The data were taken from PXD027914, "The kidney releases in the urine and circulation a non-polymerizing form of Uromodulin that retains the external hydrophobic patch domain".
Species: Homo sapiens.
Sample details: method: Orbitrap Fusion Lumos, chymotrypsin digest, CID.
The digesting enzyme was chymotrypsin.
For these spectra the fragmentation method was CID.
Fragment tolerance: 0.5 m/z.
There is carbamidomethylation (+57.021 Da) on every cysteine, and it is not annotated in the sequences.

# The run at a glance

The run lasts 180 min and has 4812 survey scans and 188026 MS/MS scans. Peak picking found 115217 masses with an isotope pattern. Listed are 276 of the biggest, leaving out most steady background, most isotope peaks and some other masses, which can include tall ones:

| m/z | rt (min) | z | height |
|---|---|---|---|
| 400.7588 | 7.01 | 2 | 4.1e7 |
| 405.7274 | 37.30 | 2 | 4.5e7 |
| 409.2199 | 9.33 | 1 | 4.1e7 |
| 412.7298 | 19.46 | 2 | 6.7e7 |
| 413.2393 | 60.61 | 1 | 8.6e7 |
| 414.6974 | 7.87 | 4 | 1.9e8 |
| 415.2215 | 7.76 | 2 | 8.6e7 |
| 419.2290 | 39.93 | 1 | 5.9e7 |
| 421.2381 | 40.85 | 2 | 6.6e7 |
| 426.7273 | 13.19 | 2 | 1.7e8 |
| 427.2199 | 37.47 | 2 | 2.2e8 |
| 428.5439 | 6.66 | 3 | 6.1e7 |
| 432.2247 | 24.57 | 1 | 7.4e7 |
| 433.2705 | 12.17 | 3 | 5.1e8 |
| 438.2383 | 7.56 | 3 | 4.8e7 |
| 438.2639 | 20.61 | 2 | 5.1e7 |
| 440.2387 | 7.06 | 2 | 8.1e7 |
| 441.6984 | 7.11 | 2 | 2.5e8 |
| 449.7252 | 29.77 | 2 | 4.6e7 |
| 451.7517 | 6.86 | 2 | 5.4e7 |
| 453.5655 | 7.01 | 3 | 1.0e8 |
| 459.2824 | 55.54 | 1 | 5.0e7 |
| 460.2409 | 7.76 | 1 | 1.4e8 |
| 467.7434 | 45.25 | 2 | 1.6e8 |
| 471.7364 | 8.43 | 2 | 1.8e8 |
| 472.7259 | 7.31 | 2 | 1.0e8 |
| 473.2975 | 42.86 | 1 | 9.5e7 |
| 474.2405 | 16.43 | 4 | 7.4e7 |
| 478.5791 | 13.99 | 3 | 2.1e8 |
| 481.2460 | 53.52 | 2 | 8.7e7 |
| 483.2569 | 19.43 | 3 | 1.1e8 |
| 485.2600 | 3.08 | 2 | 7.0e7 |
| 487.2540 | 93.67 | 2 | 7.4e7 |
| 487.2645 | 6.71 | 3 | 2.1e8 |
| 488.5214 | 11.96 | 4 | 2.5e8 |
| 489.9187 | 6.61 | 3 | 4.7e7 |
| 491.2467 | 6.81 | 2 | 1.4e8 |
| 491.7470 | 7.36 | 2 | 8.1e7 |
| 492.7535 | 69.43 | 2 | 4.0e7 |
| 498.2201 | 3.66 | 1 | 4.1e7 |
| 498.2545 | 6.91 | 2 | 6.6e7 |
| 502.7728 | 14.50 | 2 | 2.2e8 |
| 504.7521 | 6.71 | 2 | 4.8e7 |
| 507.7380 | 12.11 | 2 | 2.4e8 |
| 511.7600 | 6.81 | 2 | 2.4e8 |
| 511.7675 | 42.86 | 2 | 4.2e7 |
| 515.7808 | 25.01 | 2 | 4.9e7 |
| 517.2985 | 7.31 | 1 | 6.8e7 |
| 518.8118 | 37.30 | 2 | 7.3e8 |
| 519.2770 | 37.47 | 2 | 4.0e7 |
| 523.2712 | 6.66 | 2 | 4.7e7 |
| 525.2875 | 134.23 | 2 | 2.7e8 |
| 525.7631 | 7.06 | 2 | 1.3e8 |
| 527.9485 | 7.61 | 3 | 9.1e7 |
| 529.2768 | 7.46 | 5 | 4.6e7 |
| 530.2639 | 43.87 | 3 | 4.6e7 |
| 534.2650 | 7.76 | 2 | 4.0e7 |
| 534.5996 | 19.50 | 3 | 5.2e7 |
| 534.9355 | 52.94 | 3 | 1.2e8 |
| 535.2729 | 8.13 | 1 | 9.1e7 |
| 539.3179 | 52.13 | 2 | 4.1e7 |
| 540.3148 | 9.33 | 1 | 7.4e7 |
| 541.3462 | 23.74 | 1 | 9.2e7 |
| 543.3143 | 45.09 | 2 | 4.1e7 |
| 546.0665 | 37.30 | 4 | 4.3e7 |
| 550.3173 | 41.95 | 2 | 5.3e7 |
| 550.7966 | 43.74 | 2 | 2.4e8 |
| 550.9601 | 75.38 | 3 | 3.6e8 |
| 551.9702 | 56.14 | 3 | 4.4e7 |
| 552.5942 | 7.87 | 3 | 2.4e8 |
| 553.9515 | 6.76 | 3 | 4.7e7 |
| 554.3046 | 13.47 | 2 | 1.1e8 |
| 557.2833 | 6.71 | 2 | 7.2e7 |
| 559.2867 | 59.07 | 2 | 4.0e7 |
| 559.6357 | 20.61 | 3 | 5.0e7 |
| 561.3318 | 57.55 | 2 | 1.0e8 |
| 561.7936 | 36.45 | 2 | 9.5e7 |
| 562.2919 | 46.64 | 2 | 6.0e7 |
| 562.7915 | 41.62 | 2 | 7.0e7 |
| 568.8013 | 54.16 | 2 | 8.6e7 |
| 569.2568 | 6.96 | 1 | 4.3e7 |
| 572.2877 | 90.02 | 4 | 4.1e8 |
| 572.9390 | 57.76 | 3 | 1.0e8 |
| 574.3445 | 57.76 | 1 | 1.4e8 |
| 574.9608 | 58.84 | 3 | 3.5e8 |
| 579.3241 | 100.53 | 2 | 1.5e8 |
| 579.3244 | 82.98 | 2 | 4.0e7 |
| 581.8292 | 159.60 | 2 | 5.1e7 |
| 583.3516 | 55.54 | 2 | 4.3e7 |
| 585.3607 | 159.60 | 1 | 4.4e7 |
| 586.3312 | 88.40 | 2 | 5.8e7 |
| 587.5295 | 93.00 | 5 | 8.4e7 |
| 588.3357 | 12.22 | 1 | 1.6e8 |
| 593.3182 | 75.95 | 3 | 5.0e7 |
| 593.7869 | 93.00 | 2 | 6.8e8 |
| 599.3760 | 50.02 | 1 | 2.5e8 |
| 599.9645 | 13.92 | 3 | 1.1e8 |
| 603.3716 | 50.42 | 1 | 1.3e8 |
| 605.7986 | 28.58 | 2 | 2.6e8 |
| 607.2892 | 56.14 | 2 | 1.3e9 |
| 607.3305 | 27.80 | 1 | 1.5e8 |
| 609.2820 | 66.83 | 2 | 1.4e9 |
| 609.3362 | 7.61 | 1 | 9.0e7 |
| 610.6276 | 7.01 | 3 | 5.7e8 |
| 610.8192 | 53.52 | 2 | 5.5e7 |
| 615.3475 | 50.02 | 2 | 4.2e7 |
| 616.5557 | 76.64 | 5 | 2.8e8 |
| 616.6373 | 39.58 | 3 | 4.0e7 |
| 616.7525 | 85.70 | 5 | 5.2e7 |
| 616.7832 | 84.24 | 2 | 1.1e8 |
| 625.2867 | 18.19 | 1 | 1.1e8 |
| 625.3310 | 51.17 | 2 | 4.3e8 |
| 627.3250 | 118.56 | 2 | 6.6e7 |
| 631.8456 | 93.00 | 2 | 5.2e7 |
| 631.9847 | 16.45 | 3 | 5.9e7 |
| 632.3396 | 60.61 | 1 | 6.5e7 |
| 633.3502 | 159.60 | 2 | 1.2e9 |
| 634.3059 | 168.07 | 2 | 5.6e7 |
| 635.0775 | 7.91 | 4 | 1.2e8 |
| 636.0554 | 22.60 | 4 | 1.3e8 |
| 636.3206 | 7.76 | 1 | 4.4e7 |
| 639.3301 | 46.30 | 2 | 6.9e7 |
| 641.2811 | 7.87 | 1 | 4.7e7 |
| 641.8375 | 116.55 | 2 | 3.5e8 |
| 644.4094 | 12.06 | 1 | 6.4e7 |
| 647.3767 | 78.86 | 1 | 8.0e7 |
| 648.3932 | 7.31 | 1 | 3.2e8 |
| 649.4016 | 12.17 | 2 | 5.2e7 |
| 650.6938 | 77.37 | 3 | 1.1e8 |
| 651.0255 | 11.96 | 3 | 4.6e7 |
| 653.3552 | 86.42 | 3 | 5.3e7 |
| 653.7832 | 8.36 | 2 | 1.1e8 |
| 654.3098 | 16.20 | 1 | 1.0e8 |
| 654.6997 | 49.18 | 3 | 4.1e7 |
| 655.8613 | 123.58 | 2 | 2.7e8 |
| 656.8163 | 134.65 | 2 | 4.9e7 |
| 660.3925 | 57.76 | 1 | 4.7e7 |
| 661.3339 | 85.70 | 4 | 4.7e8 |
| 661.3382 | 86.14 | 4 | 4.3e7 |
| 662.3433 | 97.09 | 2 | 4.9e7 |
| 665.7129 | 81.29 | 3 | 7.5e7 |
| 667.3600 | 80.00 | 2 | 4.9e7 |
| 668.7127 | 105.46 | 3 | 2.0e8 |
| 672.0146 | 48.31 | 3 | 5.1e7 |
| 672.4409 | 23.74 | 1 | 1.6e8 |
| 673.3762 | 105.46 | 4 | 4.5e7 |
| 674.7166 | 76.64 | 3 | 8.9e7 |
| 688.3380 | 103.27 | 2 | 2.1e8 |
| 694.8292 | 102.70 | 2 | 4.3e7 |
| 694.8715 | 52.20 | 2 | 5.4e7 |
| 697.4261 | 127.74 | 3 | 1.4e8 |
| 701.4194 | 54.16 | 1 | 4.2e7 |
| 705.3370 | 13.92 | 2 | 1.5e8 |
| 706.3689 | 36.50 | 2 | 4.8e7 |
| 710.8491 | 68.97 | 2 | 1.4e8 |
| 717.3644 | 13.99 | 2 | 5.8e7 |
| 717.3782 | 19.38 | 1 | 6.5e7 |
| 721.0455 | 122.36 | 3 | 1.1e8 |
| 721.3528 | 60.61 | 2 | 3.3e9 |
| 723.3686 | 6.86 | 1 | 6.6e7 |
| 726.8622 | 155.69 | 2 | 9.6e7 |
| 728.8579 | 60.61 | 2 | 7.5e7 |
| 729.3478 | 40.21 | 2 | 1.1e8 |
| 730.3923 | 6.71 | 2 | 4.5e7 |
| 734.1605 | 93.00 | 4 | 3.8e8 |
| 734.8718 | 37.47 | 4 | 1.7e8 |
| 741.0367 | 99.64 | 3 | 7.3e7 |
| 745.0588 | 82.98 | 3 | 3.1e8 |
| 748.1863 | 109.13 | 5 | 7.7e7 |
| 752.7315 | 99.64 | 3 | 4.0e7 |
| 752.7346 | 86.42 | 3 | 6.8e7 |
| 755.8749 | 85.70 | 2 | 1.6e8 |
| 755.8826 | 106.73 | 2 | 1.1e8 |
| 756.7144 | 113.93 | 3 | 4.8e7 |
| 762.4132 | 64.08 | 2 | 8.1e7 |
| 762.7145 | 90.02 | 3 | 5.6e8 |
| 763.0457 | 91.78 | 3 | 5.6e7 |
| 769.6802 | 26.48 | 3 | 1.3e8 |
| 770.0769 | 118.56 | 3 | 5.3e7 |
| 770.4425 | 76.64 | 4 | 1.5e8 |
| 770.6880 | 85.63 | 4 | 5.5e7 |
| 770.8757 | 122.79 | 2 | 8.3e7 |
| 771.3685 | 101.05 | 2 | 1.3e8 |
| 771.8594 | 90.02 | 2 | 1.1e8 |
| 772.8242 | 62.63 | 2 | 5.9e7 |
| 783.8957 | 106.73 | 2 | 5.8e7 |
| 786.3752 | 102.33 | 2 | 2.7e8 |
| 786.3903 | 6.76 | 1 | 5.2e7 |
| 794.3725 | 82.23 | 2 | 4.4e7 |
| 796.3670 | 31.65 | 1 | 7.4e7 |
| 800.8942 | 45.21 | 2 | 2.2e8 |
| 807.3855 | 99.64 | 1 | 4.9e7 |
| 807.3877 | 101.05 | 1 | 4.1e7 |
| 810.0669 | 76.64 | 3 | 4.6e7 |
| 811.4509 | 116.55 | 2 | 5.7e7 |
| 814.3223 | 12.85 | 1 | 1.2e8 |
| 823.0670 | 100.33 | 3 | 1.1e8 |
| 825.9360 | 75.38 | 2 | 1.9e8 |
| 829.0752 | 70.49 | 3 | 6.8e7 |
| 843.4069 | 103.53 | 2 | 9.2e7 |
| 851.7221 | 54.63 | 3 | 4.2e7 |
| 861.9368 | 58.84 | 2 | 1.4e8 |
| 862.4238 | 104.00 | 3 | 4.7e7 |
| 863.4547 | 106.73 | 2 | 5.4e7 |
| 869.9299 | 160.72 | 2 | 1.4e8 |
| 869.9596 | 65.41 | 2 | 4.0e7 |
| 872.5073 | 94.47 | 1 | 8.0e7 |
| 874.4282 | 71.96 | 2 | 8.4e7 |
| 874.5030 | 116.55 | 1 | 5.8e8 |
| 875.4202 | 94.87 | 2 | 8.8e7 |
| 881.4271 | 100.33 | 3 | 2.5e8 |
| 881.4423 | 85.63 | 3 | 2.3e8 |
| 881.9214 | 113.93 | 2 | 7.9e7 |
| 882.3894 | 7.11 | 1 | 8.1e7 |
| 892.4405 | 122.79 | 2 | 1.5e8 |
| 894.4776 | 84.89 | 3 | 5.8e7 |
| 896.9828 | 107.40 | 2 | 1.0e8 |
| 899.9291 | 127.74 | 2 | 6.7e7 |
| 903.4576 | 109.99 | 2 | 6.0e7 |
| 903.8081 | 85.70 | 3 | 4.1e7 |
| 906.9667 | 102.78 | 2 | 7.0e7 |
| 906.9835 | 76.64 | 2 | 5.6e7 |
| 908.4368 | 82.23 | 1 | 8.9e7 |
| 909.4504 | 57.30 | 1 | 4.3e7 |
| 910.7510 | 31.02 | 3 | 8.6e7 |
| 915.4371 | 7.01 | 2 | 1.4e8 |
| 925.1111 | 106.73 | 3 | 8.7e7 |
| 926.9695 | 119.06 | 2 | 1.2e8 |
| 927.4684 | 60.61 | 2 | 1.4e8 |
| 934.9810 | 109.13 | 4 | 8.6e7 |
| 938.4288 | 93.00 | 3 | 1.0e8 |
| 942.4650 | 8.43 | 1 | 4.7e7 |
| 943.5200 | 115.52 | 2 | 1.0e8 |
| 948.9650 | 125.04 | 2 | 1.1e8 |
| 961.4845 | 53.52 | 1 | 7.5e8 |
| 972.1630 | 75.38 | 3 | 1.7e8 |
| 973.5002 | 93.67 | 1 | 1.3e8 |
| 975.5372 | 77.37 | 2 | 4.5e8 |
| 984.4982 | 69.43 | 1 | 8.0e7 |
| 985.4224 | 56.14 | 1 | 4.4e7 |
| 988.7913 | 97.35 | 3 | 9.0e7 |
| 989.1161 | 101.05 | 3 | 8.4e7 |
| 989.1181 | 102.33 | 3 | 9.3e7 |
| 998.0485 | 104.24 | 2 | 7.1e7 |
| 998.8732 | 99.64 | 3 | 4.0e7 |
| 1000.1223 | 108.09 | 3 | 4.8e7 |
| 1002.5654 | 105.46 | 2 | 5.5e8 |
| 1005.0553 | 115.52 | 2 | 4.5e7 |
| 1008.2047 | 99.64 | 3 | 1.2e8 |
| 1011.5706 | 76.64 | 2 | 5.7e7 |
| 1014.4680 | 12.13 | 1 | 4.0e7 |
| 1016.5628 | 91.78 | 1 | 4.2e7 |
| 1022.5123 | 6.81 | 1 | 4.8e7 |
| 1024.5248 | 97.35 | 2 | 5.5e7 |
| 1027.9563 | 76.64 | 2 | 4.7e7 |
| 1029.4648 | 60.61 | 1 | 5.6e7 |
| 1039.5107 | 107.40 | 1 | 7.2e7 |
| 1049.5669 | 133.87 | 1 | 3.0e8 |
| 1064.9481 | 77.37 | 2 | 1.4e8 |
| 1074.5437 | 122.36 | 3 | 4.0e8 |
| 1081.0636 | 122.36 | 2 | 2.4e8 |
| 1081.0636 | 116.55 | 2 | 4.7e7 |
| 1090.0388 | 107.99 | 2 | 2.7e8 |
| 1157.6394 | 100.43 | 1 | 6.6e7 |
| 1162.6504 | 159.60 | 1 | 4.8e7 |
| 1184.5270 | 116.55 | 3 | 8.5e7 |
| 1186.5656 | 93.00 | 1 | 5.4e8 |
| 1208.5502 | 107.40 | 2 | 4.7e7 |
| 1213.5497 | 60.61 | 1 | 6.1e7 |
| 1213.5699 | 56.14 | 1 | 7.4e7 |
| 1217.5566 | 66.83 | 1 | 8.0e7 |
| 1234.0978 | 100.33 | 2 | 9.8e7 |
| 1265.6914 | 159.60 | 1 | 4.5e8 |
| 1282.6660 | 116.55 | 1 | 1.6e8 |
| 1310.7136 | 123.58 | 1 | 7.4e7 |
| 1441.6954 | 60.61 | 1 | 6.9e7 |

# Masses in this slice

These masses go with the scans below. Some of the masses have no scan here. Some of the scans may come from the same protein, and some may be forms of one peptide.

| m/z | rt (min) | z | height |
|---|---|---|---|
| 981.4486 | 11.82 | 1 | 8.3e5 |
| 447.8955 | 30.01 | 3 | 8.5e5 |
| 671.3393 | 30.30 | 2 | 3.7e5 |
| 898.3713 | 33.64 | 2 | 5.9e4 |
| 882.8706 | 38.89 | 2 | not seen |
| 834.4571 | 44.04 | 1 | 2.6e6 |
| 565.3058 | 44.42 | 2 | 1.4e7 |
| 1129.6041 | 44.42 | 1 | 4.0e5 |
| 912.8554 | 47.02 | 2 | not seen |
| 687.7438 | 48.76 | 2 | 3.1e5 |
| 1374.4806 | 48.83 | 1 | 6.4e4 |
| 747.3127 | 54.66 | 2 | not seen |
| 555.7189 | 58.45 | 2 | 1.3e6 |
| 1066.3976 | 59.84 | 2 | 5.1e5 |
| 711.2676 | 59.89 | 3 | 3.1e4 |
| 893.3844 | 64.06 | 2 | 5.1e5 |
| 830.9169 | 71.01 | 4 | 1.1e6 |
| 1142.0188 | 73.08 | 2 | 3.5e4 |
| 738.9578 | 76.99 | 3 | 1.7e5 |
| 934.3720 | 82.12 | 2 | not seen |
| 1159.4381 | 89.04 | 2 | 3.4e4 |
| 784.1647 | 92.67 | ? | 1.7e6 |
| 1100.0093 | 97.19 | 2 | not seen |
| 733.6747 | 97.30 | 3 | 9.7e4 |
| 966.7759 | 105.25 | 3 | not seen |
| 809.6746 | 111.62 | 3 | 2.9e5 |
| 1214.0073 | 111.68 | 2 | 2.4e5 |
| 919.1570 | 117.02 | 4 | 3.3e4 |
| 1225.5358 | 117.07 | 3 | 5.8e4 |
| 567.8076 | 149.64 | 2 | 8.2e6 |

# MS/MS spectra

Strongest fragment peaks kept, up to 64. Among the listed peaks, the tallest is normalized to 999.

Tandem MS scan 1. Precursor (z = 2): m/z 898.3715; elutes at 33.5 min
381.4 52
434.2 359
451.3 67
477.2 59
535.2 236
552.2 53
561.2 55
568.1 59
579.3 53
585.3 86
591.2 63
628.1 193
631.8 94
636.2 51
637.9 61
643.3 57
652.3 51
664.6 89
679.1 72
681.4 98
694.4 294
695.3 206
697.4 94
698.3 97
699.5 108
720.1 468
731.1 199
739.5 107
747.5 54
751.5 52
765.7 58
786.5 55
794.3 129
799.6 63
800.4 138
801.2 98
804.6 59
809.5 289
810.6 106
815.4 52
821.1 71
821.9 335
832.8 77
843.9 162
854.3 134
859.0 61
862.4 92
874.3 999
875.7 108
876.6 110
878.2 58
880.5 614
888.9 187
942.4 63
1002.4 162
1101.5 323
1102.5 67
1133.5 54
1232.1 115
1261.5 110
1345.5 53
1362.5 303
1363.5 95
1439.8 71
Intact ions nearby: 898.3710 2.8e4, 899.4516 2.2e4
Putative peptide: CRCGPGGGSLVCTPASC (prob. 99%)
Fragment matches:
- 434.2: y4
- 477.2: b3
- 535.2: y5
- 794.3: y7
- 809.5: b16²⁺ or y16-H2O²⁺
- 1002.4: b10
- 1101.5: b11
- 1102.5: b11 13C
- 1261.5: b12
- 1345.5: b13-NH3
- 1362.5: b13
- 1363.5: b13 13C

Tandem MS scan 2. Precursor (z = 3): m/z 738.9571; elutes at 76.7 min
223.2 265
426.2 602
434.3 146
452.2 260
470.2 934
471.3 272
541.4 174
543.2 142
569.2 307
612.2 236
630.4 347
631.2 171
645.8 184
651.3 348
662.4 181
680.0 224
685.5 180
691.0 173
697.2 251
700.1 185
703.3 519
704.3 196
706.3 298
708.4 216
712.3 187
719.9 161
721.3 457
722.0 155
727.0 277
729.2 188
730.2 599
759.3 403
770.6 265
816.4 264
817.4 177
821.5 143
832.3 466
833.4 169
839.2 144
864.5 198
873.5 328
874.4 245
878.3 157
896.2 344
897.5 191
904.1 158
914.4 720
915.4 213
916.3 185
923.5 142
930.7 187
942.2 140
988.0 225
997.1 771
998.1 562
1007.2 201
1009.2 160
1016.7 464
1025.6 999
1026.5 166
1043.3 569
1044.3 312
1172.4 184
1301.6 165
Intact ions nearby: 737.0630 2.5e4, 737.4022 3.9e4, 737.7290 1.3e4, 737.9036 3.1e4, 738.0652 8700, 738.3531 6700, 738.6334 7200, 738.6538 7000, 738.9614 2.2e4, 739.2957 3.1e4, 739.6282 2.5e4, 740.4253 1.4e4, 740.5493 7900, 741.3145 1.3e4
Putative peptide: TTPAVCEGPCVEGCQCDAGF (prob. 90%)
Fragment matches:
- 223.2: y2
- 452.2: b5-H2O
- 470.2: b5
- 471.3: b5 13C
- 569.2: y5
- 612.2: b6-H2O
- 630.4: b6
- 631.2: b6 13C
- 651.3: b12²⁺
- 680.0: b13²⁺
- 697.2: y6
- 759.3: b7
- 816.4: b8
- 817.4: b8 13C
- 904.1: b16²⁺
- 914.4: y8
- 915.4: y8 13C
- 988.0: b18-H2O²⁺
- 997.1: b18²⁺
- 1016.7: b19-H2O²⁺
- 1025.6: b19²⁺
- 1043.3: y9
- 1044.3: y9 13C
- 1172.4: b11
- 1301.6: b12

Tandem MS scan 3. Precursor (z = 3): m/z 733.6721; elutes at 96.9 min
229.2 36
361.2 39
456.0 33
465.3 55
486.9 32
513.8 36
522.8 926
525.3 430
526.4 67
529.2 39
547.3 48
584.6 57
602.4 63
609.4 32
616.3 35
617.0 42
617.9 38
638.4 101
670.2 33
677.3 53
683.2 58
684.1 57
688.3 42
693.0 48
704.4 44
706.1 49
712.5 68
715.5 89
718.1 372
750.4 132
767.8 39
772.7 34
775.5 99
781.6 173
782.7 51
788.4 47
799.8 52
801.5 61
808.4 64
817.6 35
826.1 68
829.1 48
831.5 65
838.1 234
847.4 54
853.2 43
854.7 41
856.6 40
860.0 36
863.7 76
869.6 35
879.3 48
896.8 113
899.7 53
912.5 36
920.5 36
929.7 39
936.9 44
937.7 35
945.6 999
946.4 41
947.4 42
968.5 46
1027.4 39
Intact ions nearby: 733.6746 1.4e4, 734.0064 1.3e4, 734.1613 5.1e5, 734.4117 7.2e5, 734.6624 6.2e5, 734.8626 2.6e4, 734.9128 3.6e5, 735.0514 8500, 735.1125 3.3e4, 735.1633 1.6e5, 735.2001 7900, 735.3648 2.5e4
Putative peptide: VCTPASCGLGEVCGLLPSGQH (prob. 90%)
Fragment matches:
- 361.2: b3
- 525.3: y5
- 526.4: y5 13C
- 529.2: b5
- 638.4: y6
- 712.5: y14²⁺
- 781.6: b15²⁺
- 808.4: y8
- 838.1: b16²⁺
- 968.5: y9

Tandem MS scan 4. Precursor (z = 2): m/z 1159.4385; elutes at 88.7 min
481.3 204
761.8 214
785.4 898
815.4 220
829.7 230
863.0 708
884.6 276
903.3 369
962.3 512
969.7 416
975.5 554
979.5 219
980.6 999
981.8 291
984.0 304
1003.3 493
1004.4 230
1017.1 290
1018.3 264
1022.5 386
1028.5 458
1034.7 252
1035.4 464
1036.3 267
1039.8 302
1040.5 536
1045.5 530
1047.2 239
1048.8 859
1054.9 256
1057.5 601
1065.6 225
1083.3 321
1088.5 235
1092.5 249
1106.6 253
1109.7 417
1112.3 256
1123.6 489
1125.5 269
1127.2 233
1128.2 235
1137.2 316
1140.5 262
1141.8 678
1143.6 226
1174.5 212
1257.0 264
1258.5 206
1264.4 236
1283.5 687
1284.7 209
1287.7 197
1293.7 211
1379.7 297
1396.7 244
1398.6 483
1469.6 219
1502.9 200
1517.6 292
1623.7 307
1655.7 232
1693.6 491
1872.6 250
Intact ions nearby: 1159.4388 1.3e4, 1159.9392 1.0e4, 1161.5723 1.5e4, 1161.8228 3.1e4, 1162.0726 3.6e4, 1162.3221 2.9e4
Putative peptide: NNGCGCWAN(+0.98)GTYHEAGSEFW (prob. 99%)
Fragment matches:
- 481.3: y3
- 903.3: b8-NH3
- 962.3: y8
- 984.0: b18²⁺
- 1017.1: y17²⁺
- 1035.4: b9
- 1036.3: b9 13C
- 1045.5: y18²⁺
- 1057.5: b19²⁺
- 1092.5: b10
- 1125.5: y9
- 1283.5: y11
- 1284.7: y11 13C
- 1398.6: y12
- 1469.6: y13
- 1655.7: y14
- 1693.6: b15
- 1872.6: y16

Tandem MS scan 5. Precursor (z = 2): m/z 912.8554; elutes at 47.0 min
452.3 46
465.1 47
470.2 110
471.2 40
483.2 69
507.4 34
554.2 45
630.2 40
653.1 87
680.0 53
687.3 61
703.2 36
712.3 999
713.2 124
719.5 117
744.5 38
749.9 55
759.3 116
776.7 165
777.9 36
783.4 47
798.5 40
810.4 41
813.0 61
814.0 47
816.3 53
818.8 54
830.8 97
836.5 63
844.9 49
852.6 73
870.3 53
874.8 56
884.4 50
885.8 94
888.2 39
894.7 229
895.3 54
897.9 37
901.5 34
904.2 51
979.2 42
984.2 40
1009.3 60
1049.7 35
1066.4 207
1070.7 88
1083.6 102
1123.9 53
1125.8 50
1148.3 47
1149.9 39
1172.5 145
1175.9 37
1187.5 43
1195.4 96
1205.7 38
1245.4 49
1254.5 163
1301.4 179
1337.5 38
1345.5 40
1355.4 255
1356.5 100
Compared with scan 2, this peptide measures about 390.15 Da lighter. Recurring here: scan 2's b5, b6, b7, b8, b11 and b12. Moved by the same mass: scan 2's y9 to 653.1 (y5 here).
Putative peptide: TTPAVCEGPCVEGCQC (prob. 90%)
Fragment matches:
- 452.3: b5-H2O
- 470.2: b5
- 471.2: b5 13C
- 630.2: b6
- 653.1: y5
- 759.3: b7
- 816.3: b8
- 895.3: b9-H2O
- 1009.3: y8
- 1066.4: y9
- 1172.5: b11
- 1195.4: y10
- 1301.4: b12
- 1355.4: y11
- 1356.5: y11 13C

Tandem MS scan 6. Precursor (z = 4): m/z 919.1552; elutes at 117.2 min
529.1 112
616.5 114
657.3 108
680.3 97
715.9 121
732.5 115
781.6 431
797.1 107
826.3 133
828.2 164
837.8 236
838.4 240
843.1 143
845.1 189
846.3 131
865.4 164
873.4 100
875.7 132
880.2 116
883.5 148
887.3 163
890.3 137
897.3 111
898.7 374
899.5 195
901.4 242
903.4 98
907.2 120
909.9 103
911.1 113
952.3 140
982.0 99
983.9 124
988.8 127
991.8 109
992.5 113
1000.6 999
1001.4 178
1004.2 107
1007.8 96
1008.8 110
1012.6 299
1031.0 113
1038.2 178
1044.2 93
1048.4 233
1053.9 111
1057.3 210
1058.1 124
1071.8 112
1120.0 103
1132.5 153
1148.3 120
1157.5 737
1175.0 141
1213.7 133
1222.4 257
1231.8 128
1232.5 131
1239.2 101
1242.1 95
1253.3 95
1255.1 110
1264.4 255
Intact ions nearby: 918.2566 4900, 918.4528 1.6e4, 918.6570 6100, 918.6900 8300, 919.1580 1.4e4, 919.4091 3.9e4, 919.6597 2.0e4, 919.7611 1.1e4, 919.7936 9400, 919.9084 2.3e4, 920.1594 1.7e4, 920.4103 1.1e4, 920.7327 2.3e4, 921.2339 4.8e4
Putative peptide: VCTPASCGLGEVCGLLPSGQHGCQPVSTAECQAW (prob. 90%)
Fragment matches:
- 529.1: b5
- 781.6: b15²⁺
- 865.4: y7
- 952.3: y8
- 1000.6: y18²⁺
- 1057.3: y19²⁺
- 1132.5: b11
- 1222.4: y22²⁺

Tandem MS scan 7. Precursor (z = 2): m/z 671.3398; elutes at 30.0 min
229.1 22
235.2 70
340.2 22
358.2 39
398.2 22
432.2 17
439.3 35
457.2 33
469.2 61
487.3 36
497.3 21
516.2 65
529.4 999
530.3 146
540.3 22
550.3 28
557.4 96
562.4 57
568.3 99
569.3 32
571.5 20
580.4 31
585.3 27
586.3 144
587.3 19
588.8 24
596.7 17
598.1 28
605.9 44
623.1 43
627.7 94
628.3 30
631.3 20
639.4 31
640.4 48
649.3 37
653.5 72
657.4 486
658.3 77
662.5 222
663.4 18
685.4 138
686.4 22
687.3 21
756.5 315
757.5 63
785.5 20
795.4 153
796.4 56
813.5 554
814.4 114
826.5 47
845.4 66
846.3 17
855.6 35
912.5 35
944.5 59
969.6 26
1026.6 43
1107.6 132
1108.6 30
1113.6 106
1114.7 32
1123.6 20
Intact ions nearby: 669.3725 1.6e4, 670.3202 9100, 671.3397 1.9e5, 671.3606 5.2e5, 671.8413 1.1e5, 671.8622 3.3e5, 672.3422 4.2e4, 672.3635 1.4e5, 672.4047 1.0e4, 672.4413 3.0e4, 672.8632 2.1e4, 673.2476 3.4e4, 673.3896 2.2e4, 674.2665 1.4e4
Putative peptide: PHYVTLDGHRF (prob. 90%)
Fragment matches:
- 235.2: b2
- 398.2: b3
- 469.2: a4
- 497.3: b4
- 516.2: y4
- 580.4: b5-H2O
- 631.3: y5
- 662.5: precursor-H2O²⁺
- 826.5: b7
- 845.4: y7
- 846.3: y7 13C
- 944.5: y8
- 1107.6: y9
- 1108.6: y9 13C

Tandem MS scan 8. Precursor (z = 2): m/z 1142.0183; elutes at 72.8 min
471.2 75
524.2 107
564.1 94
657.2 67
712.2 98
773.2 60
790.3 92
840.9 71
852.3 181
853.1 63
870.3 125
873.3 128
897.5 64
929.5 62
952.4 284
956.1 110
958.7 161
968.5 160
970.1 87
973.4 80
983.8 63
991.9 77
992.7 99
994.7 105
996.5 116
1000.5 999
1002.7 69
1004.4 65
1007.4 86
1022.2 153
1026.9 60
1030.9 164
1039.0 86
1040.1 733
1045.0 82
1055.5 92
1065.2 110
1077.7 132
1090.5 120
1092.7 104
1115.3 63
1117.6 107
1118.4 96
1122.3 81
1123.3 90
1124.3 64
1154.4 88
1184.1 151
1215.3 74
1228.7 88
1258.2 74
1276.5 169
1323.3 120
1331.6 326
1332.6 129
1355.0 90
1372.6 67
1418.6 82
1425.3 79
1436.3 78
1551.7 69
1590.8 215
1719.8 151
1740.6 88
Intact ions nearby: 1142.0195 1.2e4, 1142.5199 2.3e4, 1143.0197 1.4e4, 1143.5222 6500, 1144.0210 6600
Putative peptide: GLLPSGQHGCQPVSTAECQAW (prob. 99%)
Fragment matches:
- 790.3: b8
- 952.4: y8
- 1000.5: y18²⁺
- 1004.4: b19²⁺
- 1007.4: b10
- 1040.1: b20²⁺
- 1117.6: b11-H2O
- 1118.4: b11-H2O 13C
- 1276.5: y11
- 1331.6: b13
- 1332.6: b13 13C
- 1418.6: b14 or y12-H2O
- 1590.8: b16
- 1719.8: b17

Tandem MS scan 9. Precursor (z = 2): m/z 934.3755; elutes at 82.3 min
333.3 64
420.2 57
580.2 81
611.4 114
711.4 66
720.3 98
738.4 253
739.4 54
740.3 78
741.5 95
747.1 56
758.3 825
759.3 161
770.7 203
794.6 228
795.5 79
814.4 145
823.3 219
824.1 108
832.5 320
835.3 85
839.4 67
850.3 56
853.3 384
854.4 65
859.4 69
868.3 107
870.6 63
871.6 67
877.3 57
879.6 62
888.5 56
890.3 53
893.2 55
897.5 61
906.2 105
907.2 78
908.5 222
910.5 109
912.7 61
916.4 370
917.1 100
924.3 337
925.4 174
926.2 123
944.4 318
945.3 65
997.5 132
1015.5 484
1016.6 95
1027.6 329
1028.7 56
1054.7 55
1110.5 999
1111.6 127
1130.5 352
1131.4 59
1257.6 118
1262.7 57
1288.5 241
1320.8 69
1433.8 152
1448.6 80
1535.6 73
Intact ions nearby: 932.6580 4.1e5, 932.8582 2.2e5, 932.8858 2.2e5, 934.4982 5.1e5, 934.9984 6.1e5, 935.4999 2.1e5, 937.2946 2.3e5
Putative peptide: HEAGSEFWADGTCSQW (prob. 99%)
Fragment matches:
- 333.3: y2
- 420.2: y3
- 580.2: y4
- 611.4: b6
- 720.3: y6-H2O
- 738.4: y6
- 739.4: y6 13C
- 740.3: b7-H2O
- 758.3: b7
- 759.3: b7 13C
- 832.5: b15²⁺
- 835.3: y7-H2O
- 853.3: y7
- 854.4: y7 13C
- 924.3: y8
- 944.4: b8
- 945.3: b8 13C
- 997.5: b9-H2O
- 1015.5: b9
- 1016.6: b9 13C
- 1110.5: y9
- 1111.6: y9 13C
- 1130.5: b10
- 1131.4: b10 13C
- 1257.6: y10
- 1288.5: b12
- 1448.6: b13
- 1535.6: b14

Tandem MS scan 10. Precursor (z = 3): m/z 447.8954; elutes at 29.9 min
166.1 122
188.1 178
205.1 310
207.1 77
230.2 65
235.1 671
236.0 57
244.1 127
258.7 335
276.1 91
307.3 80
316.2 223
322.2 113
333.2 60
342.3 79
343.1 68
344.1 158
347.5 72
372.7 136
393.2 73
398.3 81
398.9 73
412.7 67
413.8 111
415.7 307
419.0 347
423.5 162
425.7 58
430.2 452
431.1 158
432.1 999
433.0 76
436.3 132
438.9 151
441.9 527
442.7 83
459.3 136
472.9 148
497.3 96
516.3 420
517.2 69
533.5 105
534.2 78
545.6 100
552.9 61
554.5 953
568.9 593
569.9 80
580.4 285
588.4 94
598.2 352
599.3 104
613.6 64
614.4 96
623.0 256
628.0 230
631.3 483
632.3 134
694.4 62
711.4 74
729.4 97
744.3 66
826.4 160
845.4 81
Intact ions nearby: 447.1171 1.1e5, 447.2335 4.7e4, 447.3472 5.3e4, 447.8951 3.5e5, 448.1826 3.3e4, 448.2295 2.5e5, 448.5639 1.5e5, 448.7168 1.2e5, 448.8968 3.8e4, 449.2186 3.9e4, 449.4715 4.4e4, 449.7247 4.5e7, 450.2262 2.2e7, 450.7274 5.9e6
The same neutral mass as scan 7, at another charge and at about the same time. The peaks in common include scan 7's b2, b3, b4, b7, y4, y5 and y7.
Putative peptide: PHYVTLDGHRF (prob. 99%)
Fragment matches:
- 166.1: y1
- 207.1: a2
- 230.2: y3²⁺
- 235.1: b2
- 258.7: y4²⁺
- 307.3: y5-H2O²⁺
- 316.2: y5²⁺
- 322.2: y2
- 372.7: y6²⁺
- 398.3: b3
- 413.8: b7²⁺
- 415.7: y10³⁺
- 423.5: y7²⁺
- 441.9: precursor-H2O³⁺
- 459.3: y3
- 472.9: y8²⁺
- 497.3: b4
- 516.3: y4
- 517.2: y4 13C
- 554.5: y9²⁺
- 598.2: b5
- 599.3: b5 13C
- 623.0: y10²⁺
- 631.3: y5
- 632.3: y5 13C
- 711.4: b6
- 744.3: y6
- 826.4: b7
- 845.4: y7

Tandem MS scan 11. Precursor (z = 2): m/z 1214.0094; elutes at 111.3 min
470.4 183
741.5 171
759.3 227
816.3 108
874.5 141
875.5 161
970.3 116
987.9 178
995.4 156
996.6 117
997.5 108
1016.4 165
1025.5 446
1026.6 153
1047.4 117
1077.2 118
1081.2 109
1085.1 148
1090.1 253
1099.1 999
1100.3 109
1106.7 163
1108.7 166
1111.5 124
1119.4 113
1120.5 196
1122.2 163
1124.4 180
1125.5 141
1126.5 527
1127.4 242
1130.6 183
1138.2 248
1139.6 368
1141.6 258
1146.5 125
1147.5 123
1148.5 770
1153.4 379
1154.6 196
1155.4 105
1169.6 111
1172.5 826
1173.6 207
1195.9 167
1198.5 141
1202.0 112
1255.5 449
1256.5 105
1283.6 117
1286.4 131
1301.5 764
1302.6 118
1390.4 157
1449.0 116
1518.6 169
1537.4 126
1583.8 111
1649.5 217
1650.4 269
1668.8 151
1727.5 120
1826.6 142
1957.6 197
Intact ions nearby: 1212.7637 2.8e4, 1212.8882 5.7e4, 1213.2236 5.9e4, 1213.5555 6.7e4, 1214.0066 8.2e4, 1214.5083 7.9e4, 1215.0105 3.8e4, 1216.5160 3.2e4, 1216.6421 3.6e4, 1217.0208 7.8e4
Relative to scan 2, the neutral mass is about 212.15 Da heavier. The peaks in common include that scan's b5, b7, b8, b11 and b12. Shifted by that mass: that scan's y8 to 1126.5 (y10 here), y9 to 1255.5 (y11 here).
Putative peptide: TTPAVCEGPCVEGCQCDAGFVL (prob. 90%)
Fragment matches:
- 470.4: b5
- 741.5: b7-H2O
- 759.3: b7
- 816.3: b8
- 1126.5: y10
- 1127.4: y10 13C
- 1172.5: b11
- 1173.6: b11 13C
- 1255.5: y11
- 1256.5: y11 13C
- 1283.6: b12-H2O
- 1301.5: b12
- 1302.6: b12 13C
- 1518.6: b14
- 1668.8: y15

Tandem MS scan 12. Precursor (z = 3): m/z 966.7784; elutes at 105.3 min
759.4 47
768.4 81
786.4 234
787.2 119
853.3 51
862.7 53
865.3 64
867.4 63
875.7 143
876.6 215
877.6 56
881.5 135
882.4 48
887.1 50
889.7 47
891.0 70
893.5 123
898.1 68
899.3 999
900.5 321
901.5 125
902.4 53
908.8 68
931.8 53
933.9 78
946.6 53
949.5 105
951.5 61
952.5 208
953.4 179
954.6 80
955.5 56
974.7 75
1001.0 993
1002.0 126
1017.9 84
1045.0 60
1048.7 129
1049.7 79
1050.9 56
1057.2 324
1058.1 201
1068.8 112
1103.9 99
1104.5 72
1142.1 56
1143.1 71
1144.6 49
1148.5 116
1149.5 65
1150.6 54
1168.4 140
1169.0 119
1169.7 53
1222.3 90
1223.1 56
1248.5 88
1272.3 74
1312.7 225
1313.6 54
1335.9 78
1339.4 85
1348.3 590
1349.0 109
Compared with scan 6, the neutral mass is about 775.28 Da lighter. Shared peaks include that scan's y7, y8, y19²⁺ and y22²⁺.
Putative peptide: GLGEVCGLLPSGQHGCQPVSTAECQAW (prob. 90%)
Fragment matches:
- 768.4: b8-H2O
- 786.4: b8
- 787.2: b8 13C
- 865.3: y7
- 881.5: b9-H2O
- 882.4: b9-H2O 13C
- 899.3: b9
- 900.5: b9 13C
- 952.5: y8
- 1017.9: b20²⁺
- 1057.2: y19²⁺
- 1103.9: b22²⁺
- 1142.1: y21²⁺
- 1148.5: y10
- 1149.5: y10 13C
- 1168.4: b23²⁺
- 1222.3: y22²⁺
- 1248.5: b24²⁺

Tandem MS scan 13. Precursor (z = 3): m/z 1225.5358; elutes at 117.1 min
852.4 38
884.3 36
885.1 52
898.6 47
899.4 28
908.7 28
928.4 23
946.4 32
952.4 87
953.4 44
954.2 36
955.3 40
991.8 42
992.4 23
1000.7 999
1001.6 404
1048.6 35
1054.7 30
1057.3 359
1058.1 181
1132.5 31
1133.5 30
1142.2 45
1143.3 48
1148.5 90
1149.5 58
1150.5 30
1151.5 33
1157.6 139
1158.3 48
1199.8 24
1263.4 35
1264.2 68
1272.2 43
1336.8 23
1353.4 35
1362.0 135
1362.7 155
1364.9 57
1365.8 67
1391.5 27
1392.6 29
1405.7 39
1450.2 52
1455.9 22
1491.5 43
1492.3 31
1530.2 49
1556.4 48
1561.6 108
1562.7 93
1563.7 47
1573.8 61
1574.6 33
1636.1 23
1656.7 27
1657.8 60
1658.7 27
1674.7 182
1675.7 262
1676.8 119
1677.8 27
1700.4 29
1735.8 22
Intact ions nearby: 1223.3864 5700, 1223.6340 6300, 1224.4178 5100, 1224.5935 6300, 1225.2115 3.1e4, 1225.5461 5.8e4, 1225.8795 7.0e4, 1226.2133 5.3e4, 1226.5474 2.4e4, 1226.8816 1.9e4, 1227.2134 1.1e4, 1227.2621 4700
Putative peptide: VCTPASCGLGEVCGLLPSGQHGCQ(+0.98)PVSTAECQAW (prob. 45%); alternatively VCTPASCGLGEVCGLLPSGQ(+0.98)HGCQPVSTAECQAW (prob. 40%)
The peaks do not settle the modification site.
Fragment matches for the leading candidate:
- 928.4: b9-H2O
- 946.4: b9
- 952.4: y8
- 953.4: y8 13C
- 1000.7: y18²⁺
- 1057.3: y19²⁺
- 1132.5: b11
- 1148.5: y10
- 1149.5: y10 13C
- 1272.2: y23²⁺
- 1336.8: y24²⁺
- 1362.0: b26²⁺
- 1391.5: b13
- 1405.7: b27²⁺
- 1450.2: y27²⁺
- 1530.2: y28²⁺
- 1556.4: b30²⁺
- 1561.6: b15
- 1562.7: b15 13C
- 1573.8: y29²⁺
- 1656.7: b16-H2O
- 1674.7: b16
- 1735.8: b33²⁺

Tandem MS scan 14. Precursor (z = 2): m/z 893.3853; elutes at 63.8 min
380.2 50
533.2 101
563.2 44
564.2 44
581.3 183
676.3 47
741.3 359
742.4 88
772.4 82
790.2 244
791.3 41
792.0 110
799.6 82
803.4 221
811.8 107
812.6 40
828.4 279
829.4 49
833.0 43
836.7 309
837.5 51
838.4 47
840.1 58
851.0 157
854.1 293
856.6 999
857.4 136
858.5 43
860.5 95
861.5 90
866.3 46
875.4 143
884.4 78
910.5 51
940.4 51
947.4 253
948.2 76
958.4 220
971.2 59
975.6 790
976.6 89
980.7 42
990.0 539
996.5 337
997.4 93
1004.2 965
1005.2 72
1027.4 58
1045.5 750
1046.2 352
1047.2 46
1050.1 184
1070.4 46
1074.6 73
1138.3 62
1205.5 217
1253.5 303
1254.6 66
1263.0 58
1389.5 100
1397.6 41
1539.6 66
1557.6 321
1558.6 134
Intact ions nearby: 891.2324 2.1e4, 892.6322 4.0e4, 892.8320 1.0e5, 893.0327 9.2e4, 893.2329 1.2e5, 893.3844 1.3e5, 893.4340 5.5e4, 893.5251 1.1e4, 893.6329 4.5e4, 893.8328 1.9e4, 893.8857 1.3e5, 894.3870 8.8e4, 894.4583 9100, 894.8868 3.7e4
Putative peptide: EVCGSPCPASCPSPAPL (prob. 98%)
Fragment matches:
- 380.2: y4-NH3
- 533.2: b5
- 563.2: y6-H2O
- 581.3: y6
- 741.3: y7
- 742.4: y7 13C
- 772.4: b7-H2O
- 790.2: b7
- 791.3: b7 13C
- 828.4: y8
- 829.4: y8 13C
- 884.4: precursor-H2O²⁺
- 940.4: b9-H2O
- 958.4: b9
- 996.5: y10
- 997.4: y10 13C
- 1027.4: b10-H2O
- 1045.5: b10
- 1205.5: b11
- 1253.5: y12
- 1254.6: y12 13C
- 1389.5: b13
- 1397.6: y14
- 1557.6: y15
- 1558.6: y15 13C

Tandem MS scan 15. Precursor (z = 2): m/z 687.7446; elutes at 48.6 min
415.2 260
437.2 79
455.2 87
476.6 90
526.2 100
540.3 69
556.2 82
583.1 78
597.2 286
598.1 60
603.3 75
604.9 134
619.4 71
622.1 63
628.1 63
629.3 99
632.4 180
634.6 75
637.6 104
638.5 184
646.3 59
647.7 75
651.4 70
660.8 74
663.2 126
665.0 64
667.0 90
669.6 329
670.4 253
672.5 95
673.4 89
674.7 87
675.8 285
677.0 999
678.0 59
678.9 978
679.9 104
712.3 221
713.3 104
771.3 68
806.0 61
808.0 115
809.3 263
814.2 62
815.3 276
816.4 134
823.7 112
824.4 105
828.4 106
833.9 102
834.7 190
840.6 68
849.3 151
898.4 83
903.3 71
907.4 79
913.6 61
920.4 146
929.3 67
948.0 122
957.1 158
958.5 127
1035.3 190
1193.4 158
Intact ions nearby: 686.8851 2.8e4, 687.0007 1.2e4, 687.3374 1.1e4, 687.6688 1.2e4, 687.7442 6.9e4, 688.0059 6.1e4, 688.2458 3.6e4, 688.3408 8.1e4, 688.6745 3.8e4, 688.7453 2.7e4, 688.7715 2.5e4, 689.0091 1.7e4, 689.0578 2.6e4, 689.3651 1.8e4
Against scan 4, this peptide measures about 943.39 Da lighter. The peaks in common include scan 4's b9. Moved by the same mass: scan 4's y12 to 455.2 (y4 here), y13 to 526.2 (y5 here), y14 to 712.3 (y6 here), y16 to 929.3 (y8 here).
Putative peptide: NNGCGCWAN(+0.98)GTY (prob. 99%)
Fragment matches:
- 437.2: y4-H2O
- 455.2: y4
- 526.2: y5
- 646.3: b6-NH3
- 663.2: b6
- 678.9: precursor-H2O²⁺
- 712.3: y6
- 713.3: y6 13C
- 849.3: b7
- 903.3: b8-NH3
- 920.4: b8
- 929.3: y8
- 1035.3: b9
- 1193.4: b11

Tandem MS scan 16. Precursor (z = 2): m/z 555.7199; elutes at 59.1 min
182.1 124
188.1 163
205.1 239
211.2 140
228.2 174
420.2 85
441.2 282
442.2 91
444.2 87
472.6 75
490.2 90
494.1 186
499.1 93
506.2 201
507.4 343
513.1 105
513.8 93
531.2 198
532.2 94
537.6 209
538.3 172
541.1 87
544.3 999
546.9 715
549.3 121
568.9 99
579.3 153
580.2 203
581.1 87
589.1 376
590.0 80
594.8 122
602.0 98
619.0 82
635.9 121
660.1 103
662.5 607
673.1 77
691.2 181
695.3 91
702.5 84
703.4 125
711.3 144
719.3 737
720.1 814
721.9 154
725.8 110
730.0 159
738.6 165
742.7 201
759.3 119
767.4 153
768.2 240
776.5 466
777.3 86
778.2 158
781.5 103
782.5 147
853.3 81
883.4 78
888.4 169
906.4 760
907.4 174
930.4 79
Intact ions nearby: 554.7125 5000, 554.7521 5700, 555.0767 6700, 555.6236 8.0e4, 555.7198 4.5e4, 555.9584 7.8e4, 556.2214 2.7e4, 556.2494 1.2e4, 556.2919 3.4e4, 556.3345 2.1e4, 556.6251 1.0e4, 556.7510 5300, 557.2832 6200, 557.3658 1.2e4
Relative to scan 9, this peptide measures about 757.31 Da lighter. The peaks in common include scan 9's y3, y4 and y7. Shifted by that mass: scan 9's b12 to 531.2 (b5 here), b13 to 691.2 (b6 here), b14 to 778.2 (b7 here).
Putative peptide: WADGTCSQW (prob. 99%)
Fragment matches:
- 205.1: y1
- 420.2: y3
- 513.1: b5-H2O
- 531.2: b5
- 532.2: b5 13C
- 546.9: precursor-H2O²⁺
- 580.2: y4
- 581.1: y4 13C
- 673.1: b6-H2O
- 691.2: b6
- 778.2: b7
- 853.3: y7
- 888.4: b8-H2O
- 906.4: b8
- 907.4: b8 13C

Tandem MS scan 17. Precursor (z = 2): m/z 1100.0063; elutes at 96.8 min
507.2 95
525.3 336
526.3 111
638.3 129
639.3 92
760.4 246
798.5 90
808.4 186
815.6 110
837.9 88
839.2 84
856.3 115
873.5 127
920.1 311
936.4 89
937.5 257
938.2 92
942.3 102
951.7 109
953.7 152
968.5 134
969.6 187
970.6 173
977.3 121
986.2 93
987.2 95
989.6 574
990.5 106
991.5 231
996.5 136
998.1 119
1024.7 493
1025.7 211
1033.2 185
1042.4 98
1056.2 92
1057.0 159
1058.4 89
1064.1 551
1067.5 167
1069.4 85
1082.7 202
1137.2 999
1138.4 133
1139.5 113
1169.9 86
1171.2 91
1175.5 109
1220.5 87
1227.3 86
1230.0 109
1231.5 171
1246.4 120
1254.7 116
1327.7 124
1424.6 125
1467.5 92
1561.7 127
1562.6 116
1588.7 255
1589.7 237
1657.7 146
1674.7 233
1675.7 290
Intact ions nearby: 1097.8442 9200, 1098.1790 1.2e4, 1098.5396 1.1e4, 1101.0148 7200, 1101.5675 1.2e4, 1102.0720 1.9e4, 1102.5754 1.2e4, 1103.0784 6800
Same neutral mass as scan 3, at another charge and at about the same time. Recurring here: scan 3's y5, y6, y8 and y9.
Putative peptide: VCTPASCGLGEVCGLLPSGQH (prob. 90%)
Fragment matches:
- 507.2: y5-H2O
- 525.3: y5
- 526.3: y5 13C
- 638.3: y6
- 808.4: y8
- 920.1: y18²⁺
- 968.5: y9
- 1067.5: y10
- 1231.5: b12
- 1561.7: b15
- 1562.6: b15 13C
- 1674.7: b16
- 1675.7: b16 13C

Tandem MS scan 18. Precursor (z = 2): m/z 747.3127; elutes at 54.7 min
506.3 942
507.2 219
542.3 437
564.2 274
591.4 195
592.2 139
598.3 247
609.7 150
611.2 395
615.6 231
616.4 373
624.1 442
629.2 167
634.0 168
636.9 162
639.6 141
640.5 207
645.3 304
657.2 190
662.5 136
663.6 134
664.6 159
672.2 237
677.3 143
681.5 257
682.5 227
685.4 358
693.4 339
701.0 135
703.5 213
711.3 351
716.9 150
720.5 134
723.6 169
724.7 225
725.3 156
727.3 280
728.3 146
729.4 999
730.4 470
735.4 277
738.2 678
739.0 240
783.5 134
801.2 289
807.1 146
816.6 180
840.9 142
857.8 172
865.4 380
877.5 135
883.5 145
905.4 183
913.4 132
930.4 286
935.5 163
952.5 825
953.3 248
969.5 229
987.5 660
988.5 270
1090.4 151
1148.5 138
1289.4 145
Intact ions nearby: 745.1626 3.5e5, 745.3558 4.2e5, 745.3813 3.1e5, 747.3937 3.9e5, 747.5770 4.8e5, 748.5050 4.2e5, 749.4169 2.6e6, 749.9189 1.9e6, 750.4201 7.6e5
Compared with scan 8, this peptide measures about 789.41 Da lighter. Shared peaks include that scan's y8. Moved by the same mass: that scan's b13 to 542.3 (b5 here), b16 to 801.2 (b8 here), b17 to 930.4 (b9 here).
Putative peptide: GCQPVSTAECQAW (prob. 99%)
Fragment matches:
- 542.3: b5
- 564.2: y4
- 611.2: b6-H2O
- 629.2: b6
- 693.4: y5
- 738.2: precursor-H2O²⁺
- 801.2: b8
- 865.4: y7
- 913.4: b9-NH3
- 930.4: b9
- 952.5: y8
- 953.3: y8 13C
- 1090.4: b10
- 1148.5: y10
- 1289.4: b12

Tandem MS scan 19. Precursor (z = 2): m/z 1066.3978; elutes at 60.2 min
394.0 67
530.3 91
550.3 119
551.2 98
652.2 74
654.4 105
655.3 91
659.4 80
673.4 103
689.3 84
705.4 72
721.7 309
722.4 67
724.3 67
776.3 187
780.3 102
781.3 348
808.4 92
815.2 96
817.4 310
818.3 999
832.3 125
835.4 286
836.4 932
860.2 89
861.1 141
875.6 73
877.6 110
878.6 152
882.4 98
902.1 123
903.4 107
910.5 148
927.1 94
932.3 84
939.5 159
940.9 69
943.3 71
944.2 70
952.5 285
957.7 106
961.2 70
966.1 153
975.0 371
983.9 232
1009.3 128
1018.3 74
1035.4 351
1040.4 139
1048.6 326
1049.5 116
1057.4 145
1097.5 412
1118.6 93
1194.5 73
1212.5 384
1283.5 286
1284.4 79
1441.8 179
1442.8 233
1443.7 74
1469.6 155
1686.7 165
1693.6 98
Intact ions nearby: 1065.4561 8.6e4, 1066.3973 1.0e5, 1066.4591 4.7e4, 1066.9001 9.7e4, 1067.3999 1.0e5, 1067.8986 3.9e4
Compared with scan 4, the neutral mass is about 186.08 Da lighter. The peaks in common include that scan's b9, b15 and b18²⁺. Shifted by that mass: scan 4's y8 to 776.3 (y7 here), y9 to 939.5 (y8 here), y11 to 1097.5 (y10 here), y12 to 1212.5 (y11 here), y13 to 1283.5 (y12 here).
Putative peptide: NNGCGCWAN(+0.98)GTYHEAGSEF (prob. 99%)
Fragment matches:
- 776.3: y7
- 832.3: b7-NH3
- 903.4: b8-NH3
- 939.5: y8
- 943.3: y17-H2O²⁺
- 952.5: y17²⁺
- 975.0: b18-H2O²⁺
- 983.9: b18²⁺
- 1009.3: y18²⁺
- 1018.3: b9-NH3
- 1035.4: b9
- 1040.4: y9
- 1057.4: precursor-H2O²⁺
- 1097.5: y10
- 1194.5: y11-H2O
- 1212.5: y11
- 1283.5: y12
- 1284.4: y12 13C
- 1469.6: y13
- 1686.7: y15
- 1693.6: b15

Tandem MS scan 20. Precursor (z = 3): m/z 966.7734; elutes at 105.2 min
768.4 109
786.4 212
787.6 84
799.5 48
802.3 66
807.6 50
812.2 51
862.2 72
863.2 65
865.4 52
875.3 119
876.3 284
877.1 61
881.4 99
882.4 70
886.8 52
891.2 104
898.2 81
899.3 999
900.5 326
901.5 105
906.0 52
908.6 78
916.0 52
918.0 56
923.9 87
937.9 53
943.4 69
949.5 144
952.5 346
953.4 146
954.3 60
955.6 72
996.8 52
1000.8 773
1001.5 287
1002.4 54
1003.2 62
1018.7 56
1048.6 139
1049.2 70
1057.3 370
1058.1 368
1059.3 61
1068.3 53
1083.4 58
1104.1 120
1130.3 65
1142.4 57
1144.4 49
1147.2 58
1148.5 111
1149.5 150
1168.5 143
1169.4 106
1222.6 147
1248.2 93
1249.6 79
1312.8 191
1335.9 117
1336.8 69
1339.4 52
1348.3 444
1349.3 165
Same precursor as scan 12 and at about the same time. Shared peaks include that scan's b8, b9, b24²⁺, y7, y8, y10 and y19²⁺.
Putative peptide: GLGEVCGLLPSGQHGCQPVSTAECQAW (prob. 99%)
Fragment matches:
- 768.4: b8-H2O
- 786.4: b8
- 787.6: b8 13C
- 865.4: y7
- 876.3: b17²⁺
- 881.4: b9-H2O
- 882.4: b9-H2O 13C
- 899.3: b9
- 900.5: b9 13C
- 908.6: y16²⁺
- 952.5: y8
- 953.4: y8 13C
- 1000.8: y18²⁺
- 1057.3: y19²⁺
- 1083.4: b11
- 1148.5: y10
- 1248.2: b24²⁺
- 1335.9: y24²⁺

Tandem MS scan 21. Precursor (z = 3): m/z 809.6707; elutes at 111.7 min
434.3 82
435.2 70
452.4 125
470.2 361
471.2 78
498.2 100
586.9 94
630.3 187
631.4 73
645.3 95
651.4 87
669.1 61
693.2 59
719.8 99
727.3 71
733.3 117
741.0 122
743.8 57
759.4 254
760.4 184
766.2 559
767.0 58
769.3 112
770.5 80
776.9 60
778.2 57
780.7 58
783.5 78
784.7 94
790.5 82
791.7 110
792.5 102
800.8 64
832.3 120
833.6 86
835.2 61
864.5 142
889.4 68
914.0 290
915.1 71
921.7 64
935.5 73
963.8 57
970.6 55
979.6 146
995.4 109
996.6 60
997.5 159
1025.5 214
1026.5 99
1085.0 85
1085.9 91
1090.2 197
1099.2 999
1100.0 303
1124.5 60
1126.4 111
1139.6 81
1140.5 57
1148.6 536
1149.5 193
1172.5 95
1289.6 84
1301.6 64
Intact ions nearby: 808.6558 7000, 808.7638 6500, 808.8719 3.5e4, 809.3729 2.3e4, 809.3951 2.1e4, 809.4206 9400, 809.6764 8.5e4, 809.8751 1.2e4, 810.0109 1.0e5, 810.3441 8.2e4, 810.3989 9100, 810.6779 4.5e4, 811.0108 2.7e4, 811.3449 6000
Same neutral mass as scan 11, at another charge and at about the same time. Recurring here: scan 11's b5, b7, b11, b12 and y10.
Putative peptide: TTPAVCEGPCVEGCQCDAGFVL (prob. 90%)
Fragment matches:
- 470.2: b5
- 471.2: b5 13C
- 586.9: b11²⁺
- 630.3: b6
- 631.4: b6 13C
- 651.4: b12²⁺
- 759.4: b7
- 1025.5: b19²⁺
- 1090.2: b20-H2O²⁺
- 1099.2: b20²⁺
- 1126.4: y10
- 1139.6: b21-H2O²⁺
- 1148.6: b21²⁺
- 1172.5: b11
- 1301.6: b12

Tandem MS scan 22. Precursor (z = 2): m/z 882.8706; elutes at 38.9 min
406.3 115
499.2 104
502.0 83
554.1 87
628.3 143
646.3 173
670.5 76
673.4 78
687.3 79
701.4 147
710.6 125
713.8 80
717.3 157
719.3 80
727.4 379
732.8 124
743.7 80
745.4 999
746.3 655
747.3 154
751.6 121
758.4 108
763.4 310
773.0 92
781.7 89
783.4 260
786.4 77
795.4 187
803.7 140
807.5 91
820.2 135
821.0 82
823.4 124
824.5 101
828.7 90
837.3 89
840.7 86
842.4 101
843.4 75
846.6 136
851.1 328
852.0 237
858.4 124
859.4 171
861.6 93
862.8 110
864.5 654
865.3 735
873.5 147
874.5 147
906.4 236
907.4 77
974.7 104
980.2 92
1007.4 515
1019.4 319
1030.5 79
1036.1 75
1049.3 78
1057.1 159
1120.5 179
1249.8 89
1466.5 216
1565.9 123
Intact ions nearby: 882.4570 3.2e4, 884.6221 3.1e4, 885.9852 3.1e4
Putative peptide: AQVGCEITCPENSHY (prob. 99%)
Fragment matches:
- 406.3: y3
- 499.2: b5-NH3
- 628.3: b6-NH3
- 758.4: b7
- 783.4: y13²⁺ or b14-H2O²⁺
- 842.4: b8-NH3
- 859.4: b8
- 906.4: y7
- 907.4: y7 13C
- 1007.4: y8
- 1019.4: b9
- 1120.5: y9
- 1466.5: y12

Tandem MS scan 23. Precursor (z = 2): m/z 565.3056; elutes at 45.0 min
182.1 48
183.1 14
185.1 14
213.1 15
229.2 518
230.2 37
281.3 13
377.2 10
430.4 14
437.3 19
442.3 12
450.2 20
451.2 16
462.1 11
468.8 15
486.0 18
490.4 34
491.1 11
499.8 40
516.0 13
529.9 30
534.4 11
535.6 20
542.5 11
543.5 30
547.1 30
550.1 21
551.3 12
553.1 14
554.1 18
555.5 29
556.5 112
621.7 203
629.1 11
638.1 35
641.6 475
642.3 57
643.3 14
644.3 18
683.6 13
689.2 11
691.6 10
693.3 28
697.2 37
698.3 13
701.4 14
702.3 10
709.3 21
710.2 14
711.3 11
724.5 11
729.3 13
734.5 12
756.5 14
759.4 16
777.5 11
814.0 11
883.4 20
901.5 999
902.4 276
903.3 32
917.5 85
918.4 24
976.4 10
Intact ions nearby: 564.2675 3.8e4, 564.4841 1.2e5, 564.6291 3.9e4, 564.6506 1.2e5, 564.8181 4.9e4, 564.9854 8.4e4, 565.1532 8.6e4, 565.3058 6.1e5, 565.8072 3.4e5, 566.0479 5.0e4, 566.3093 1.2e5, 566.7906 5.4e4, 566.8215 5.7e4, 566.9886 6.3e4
Putative peptide: VLSADRCVPL (prob. 99%)
Fragment matches:
- 229.2: y2
- 450.2: y8-H2O²⁺
- 499.8: b9²⁺
- 556.5: precursor-H2O²⁺
- 642.3: b6
- 643.3: b6 13C
- 883.4: b8-H2O
- 901.5: b8
- 902.4: b8 13C
- 917.5: y8
- 918.4: y8 13C

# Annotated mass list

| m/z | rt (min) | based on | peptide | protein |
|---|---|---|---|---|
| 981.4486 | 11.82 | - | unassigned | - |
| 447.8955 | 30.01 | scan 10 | PHYVTLDGHRF | FCGBP |
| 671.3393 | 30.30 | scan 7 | PHYVTLDGHRF | FCGBP |
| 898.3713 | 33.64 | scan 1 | CRCGPGGGSLVCTPASC | FCGBP |
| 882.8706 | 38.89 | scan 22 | AQVGCEITCPENSHY | FCGBP |
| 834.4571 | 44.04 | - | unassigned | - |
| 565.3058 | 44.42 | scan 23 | VLSADRCVPL | FCGBP |
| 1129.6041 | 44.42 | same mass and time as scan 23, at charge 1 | VLSADRCVPL | FCGBP |
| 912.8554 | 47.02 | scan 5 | TTPAVCEGPCVEGCQC | FCGBP |
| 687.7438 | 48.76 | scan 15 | NNGCGCWAN(+0.98)GTY | FCGBP |
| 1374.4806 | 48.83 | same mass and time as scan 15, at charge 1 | NNGCGCWAN(+0.98)GTY | FCGBP |
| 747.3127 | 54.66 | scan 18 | GCQPVSTAECQAW | FCGBP |
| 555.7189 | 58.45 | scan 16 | WADGTCSQW | FCGBP |
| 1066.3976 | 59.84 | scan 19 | NNGCGCWAN(+0.98)GTYHEAGSEF | FCGBP |
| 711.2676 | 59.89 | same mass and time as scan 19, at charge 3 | NNGCGCWAN(+0.98)GTYHEAGSEF | FCGBP |
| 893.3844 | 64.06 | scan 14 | EVCGSPCPASCPSPAPL | FCGBP |
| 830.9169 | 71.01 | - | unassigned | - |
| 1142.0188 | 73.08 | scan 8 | GLLPSGQHGCQPVSTAECQAW | FCGBP |
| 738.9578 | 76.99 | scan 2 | TTPAVCEGPCVEGCQCDAGF | FCGBP |
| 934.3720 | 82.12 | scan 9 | HEAGSEFWADGTCSQW | FCGBP |
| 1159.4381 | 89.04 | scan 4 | NNGCGCWAN(+0.98)GTYHEAGSEFW | FCGBP |
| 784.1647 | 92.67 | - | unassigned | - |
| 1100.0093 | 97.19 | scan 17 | VCTPASCGLGEVCGLLPSGQH | FCGBP |
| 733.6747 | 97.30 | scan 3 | VCTPASCGLGEVCGLLPSGQH | FCGBP |
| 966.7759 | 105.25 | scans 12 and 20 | GLGEVCGLLPSGQHGCQPVSTAECQAW | FCGBP |
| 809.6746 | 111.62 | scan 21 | TTPAVCEGPCVEGCQCDAGFVL | FCGBP |
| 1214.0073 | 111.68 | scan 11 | TTPAVCEGPCVEGCQCDAGFVL | FCGBP |
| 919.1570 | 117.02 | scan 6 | VCTPASCGLGEVCGLLPSGQHGCQPVSTAECQAW | FCGBP |
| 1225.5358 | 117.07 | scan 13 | VCTPASCGLGEVCGLLPSGQHGCQ(+0.98)PVSTAECQAW (site uncertain) | FCGBP |
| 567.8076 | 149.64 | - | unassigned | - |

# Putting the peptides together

- Scans 1, 2, 3, 4, 5, 6, 7, 8, 9, 10, 11, 12, 13, 14, 15, 16, 17, 18, 19, 20, 21, 22 and 23: 18 peptides of IgGFc-binding protein (FCGBP, Q9Y6R7). These scans cover residues 1942-2075 and 2078-2088 of its 5405 residues.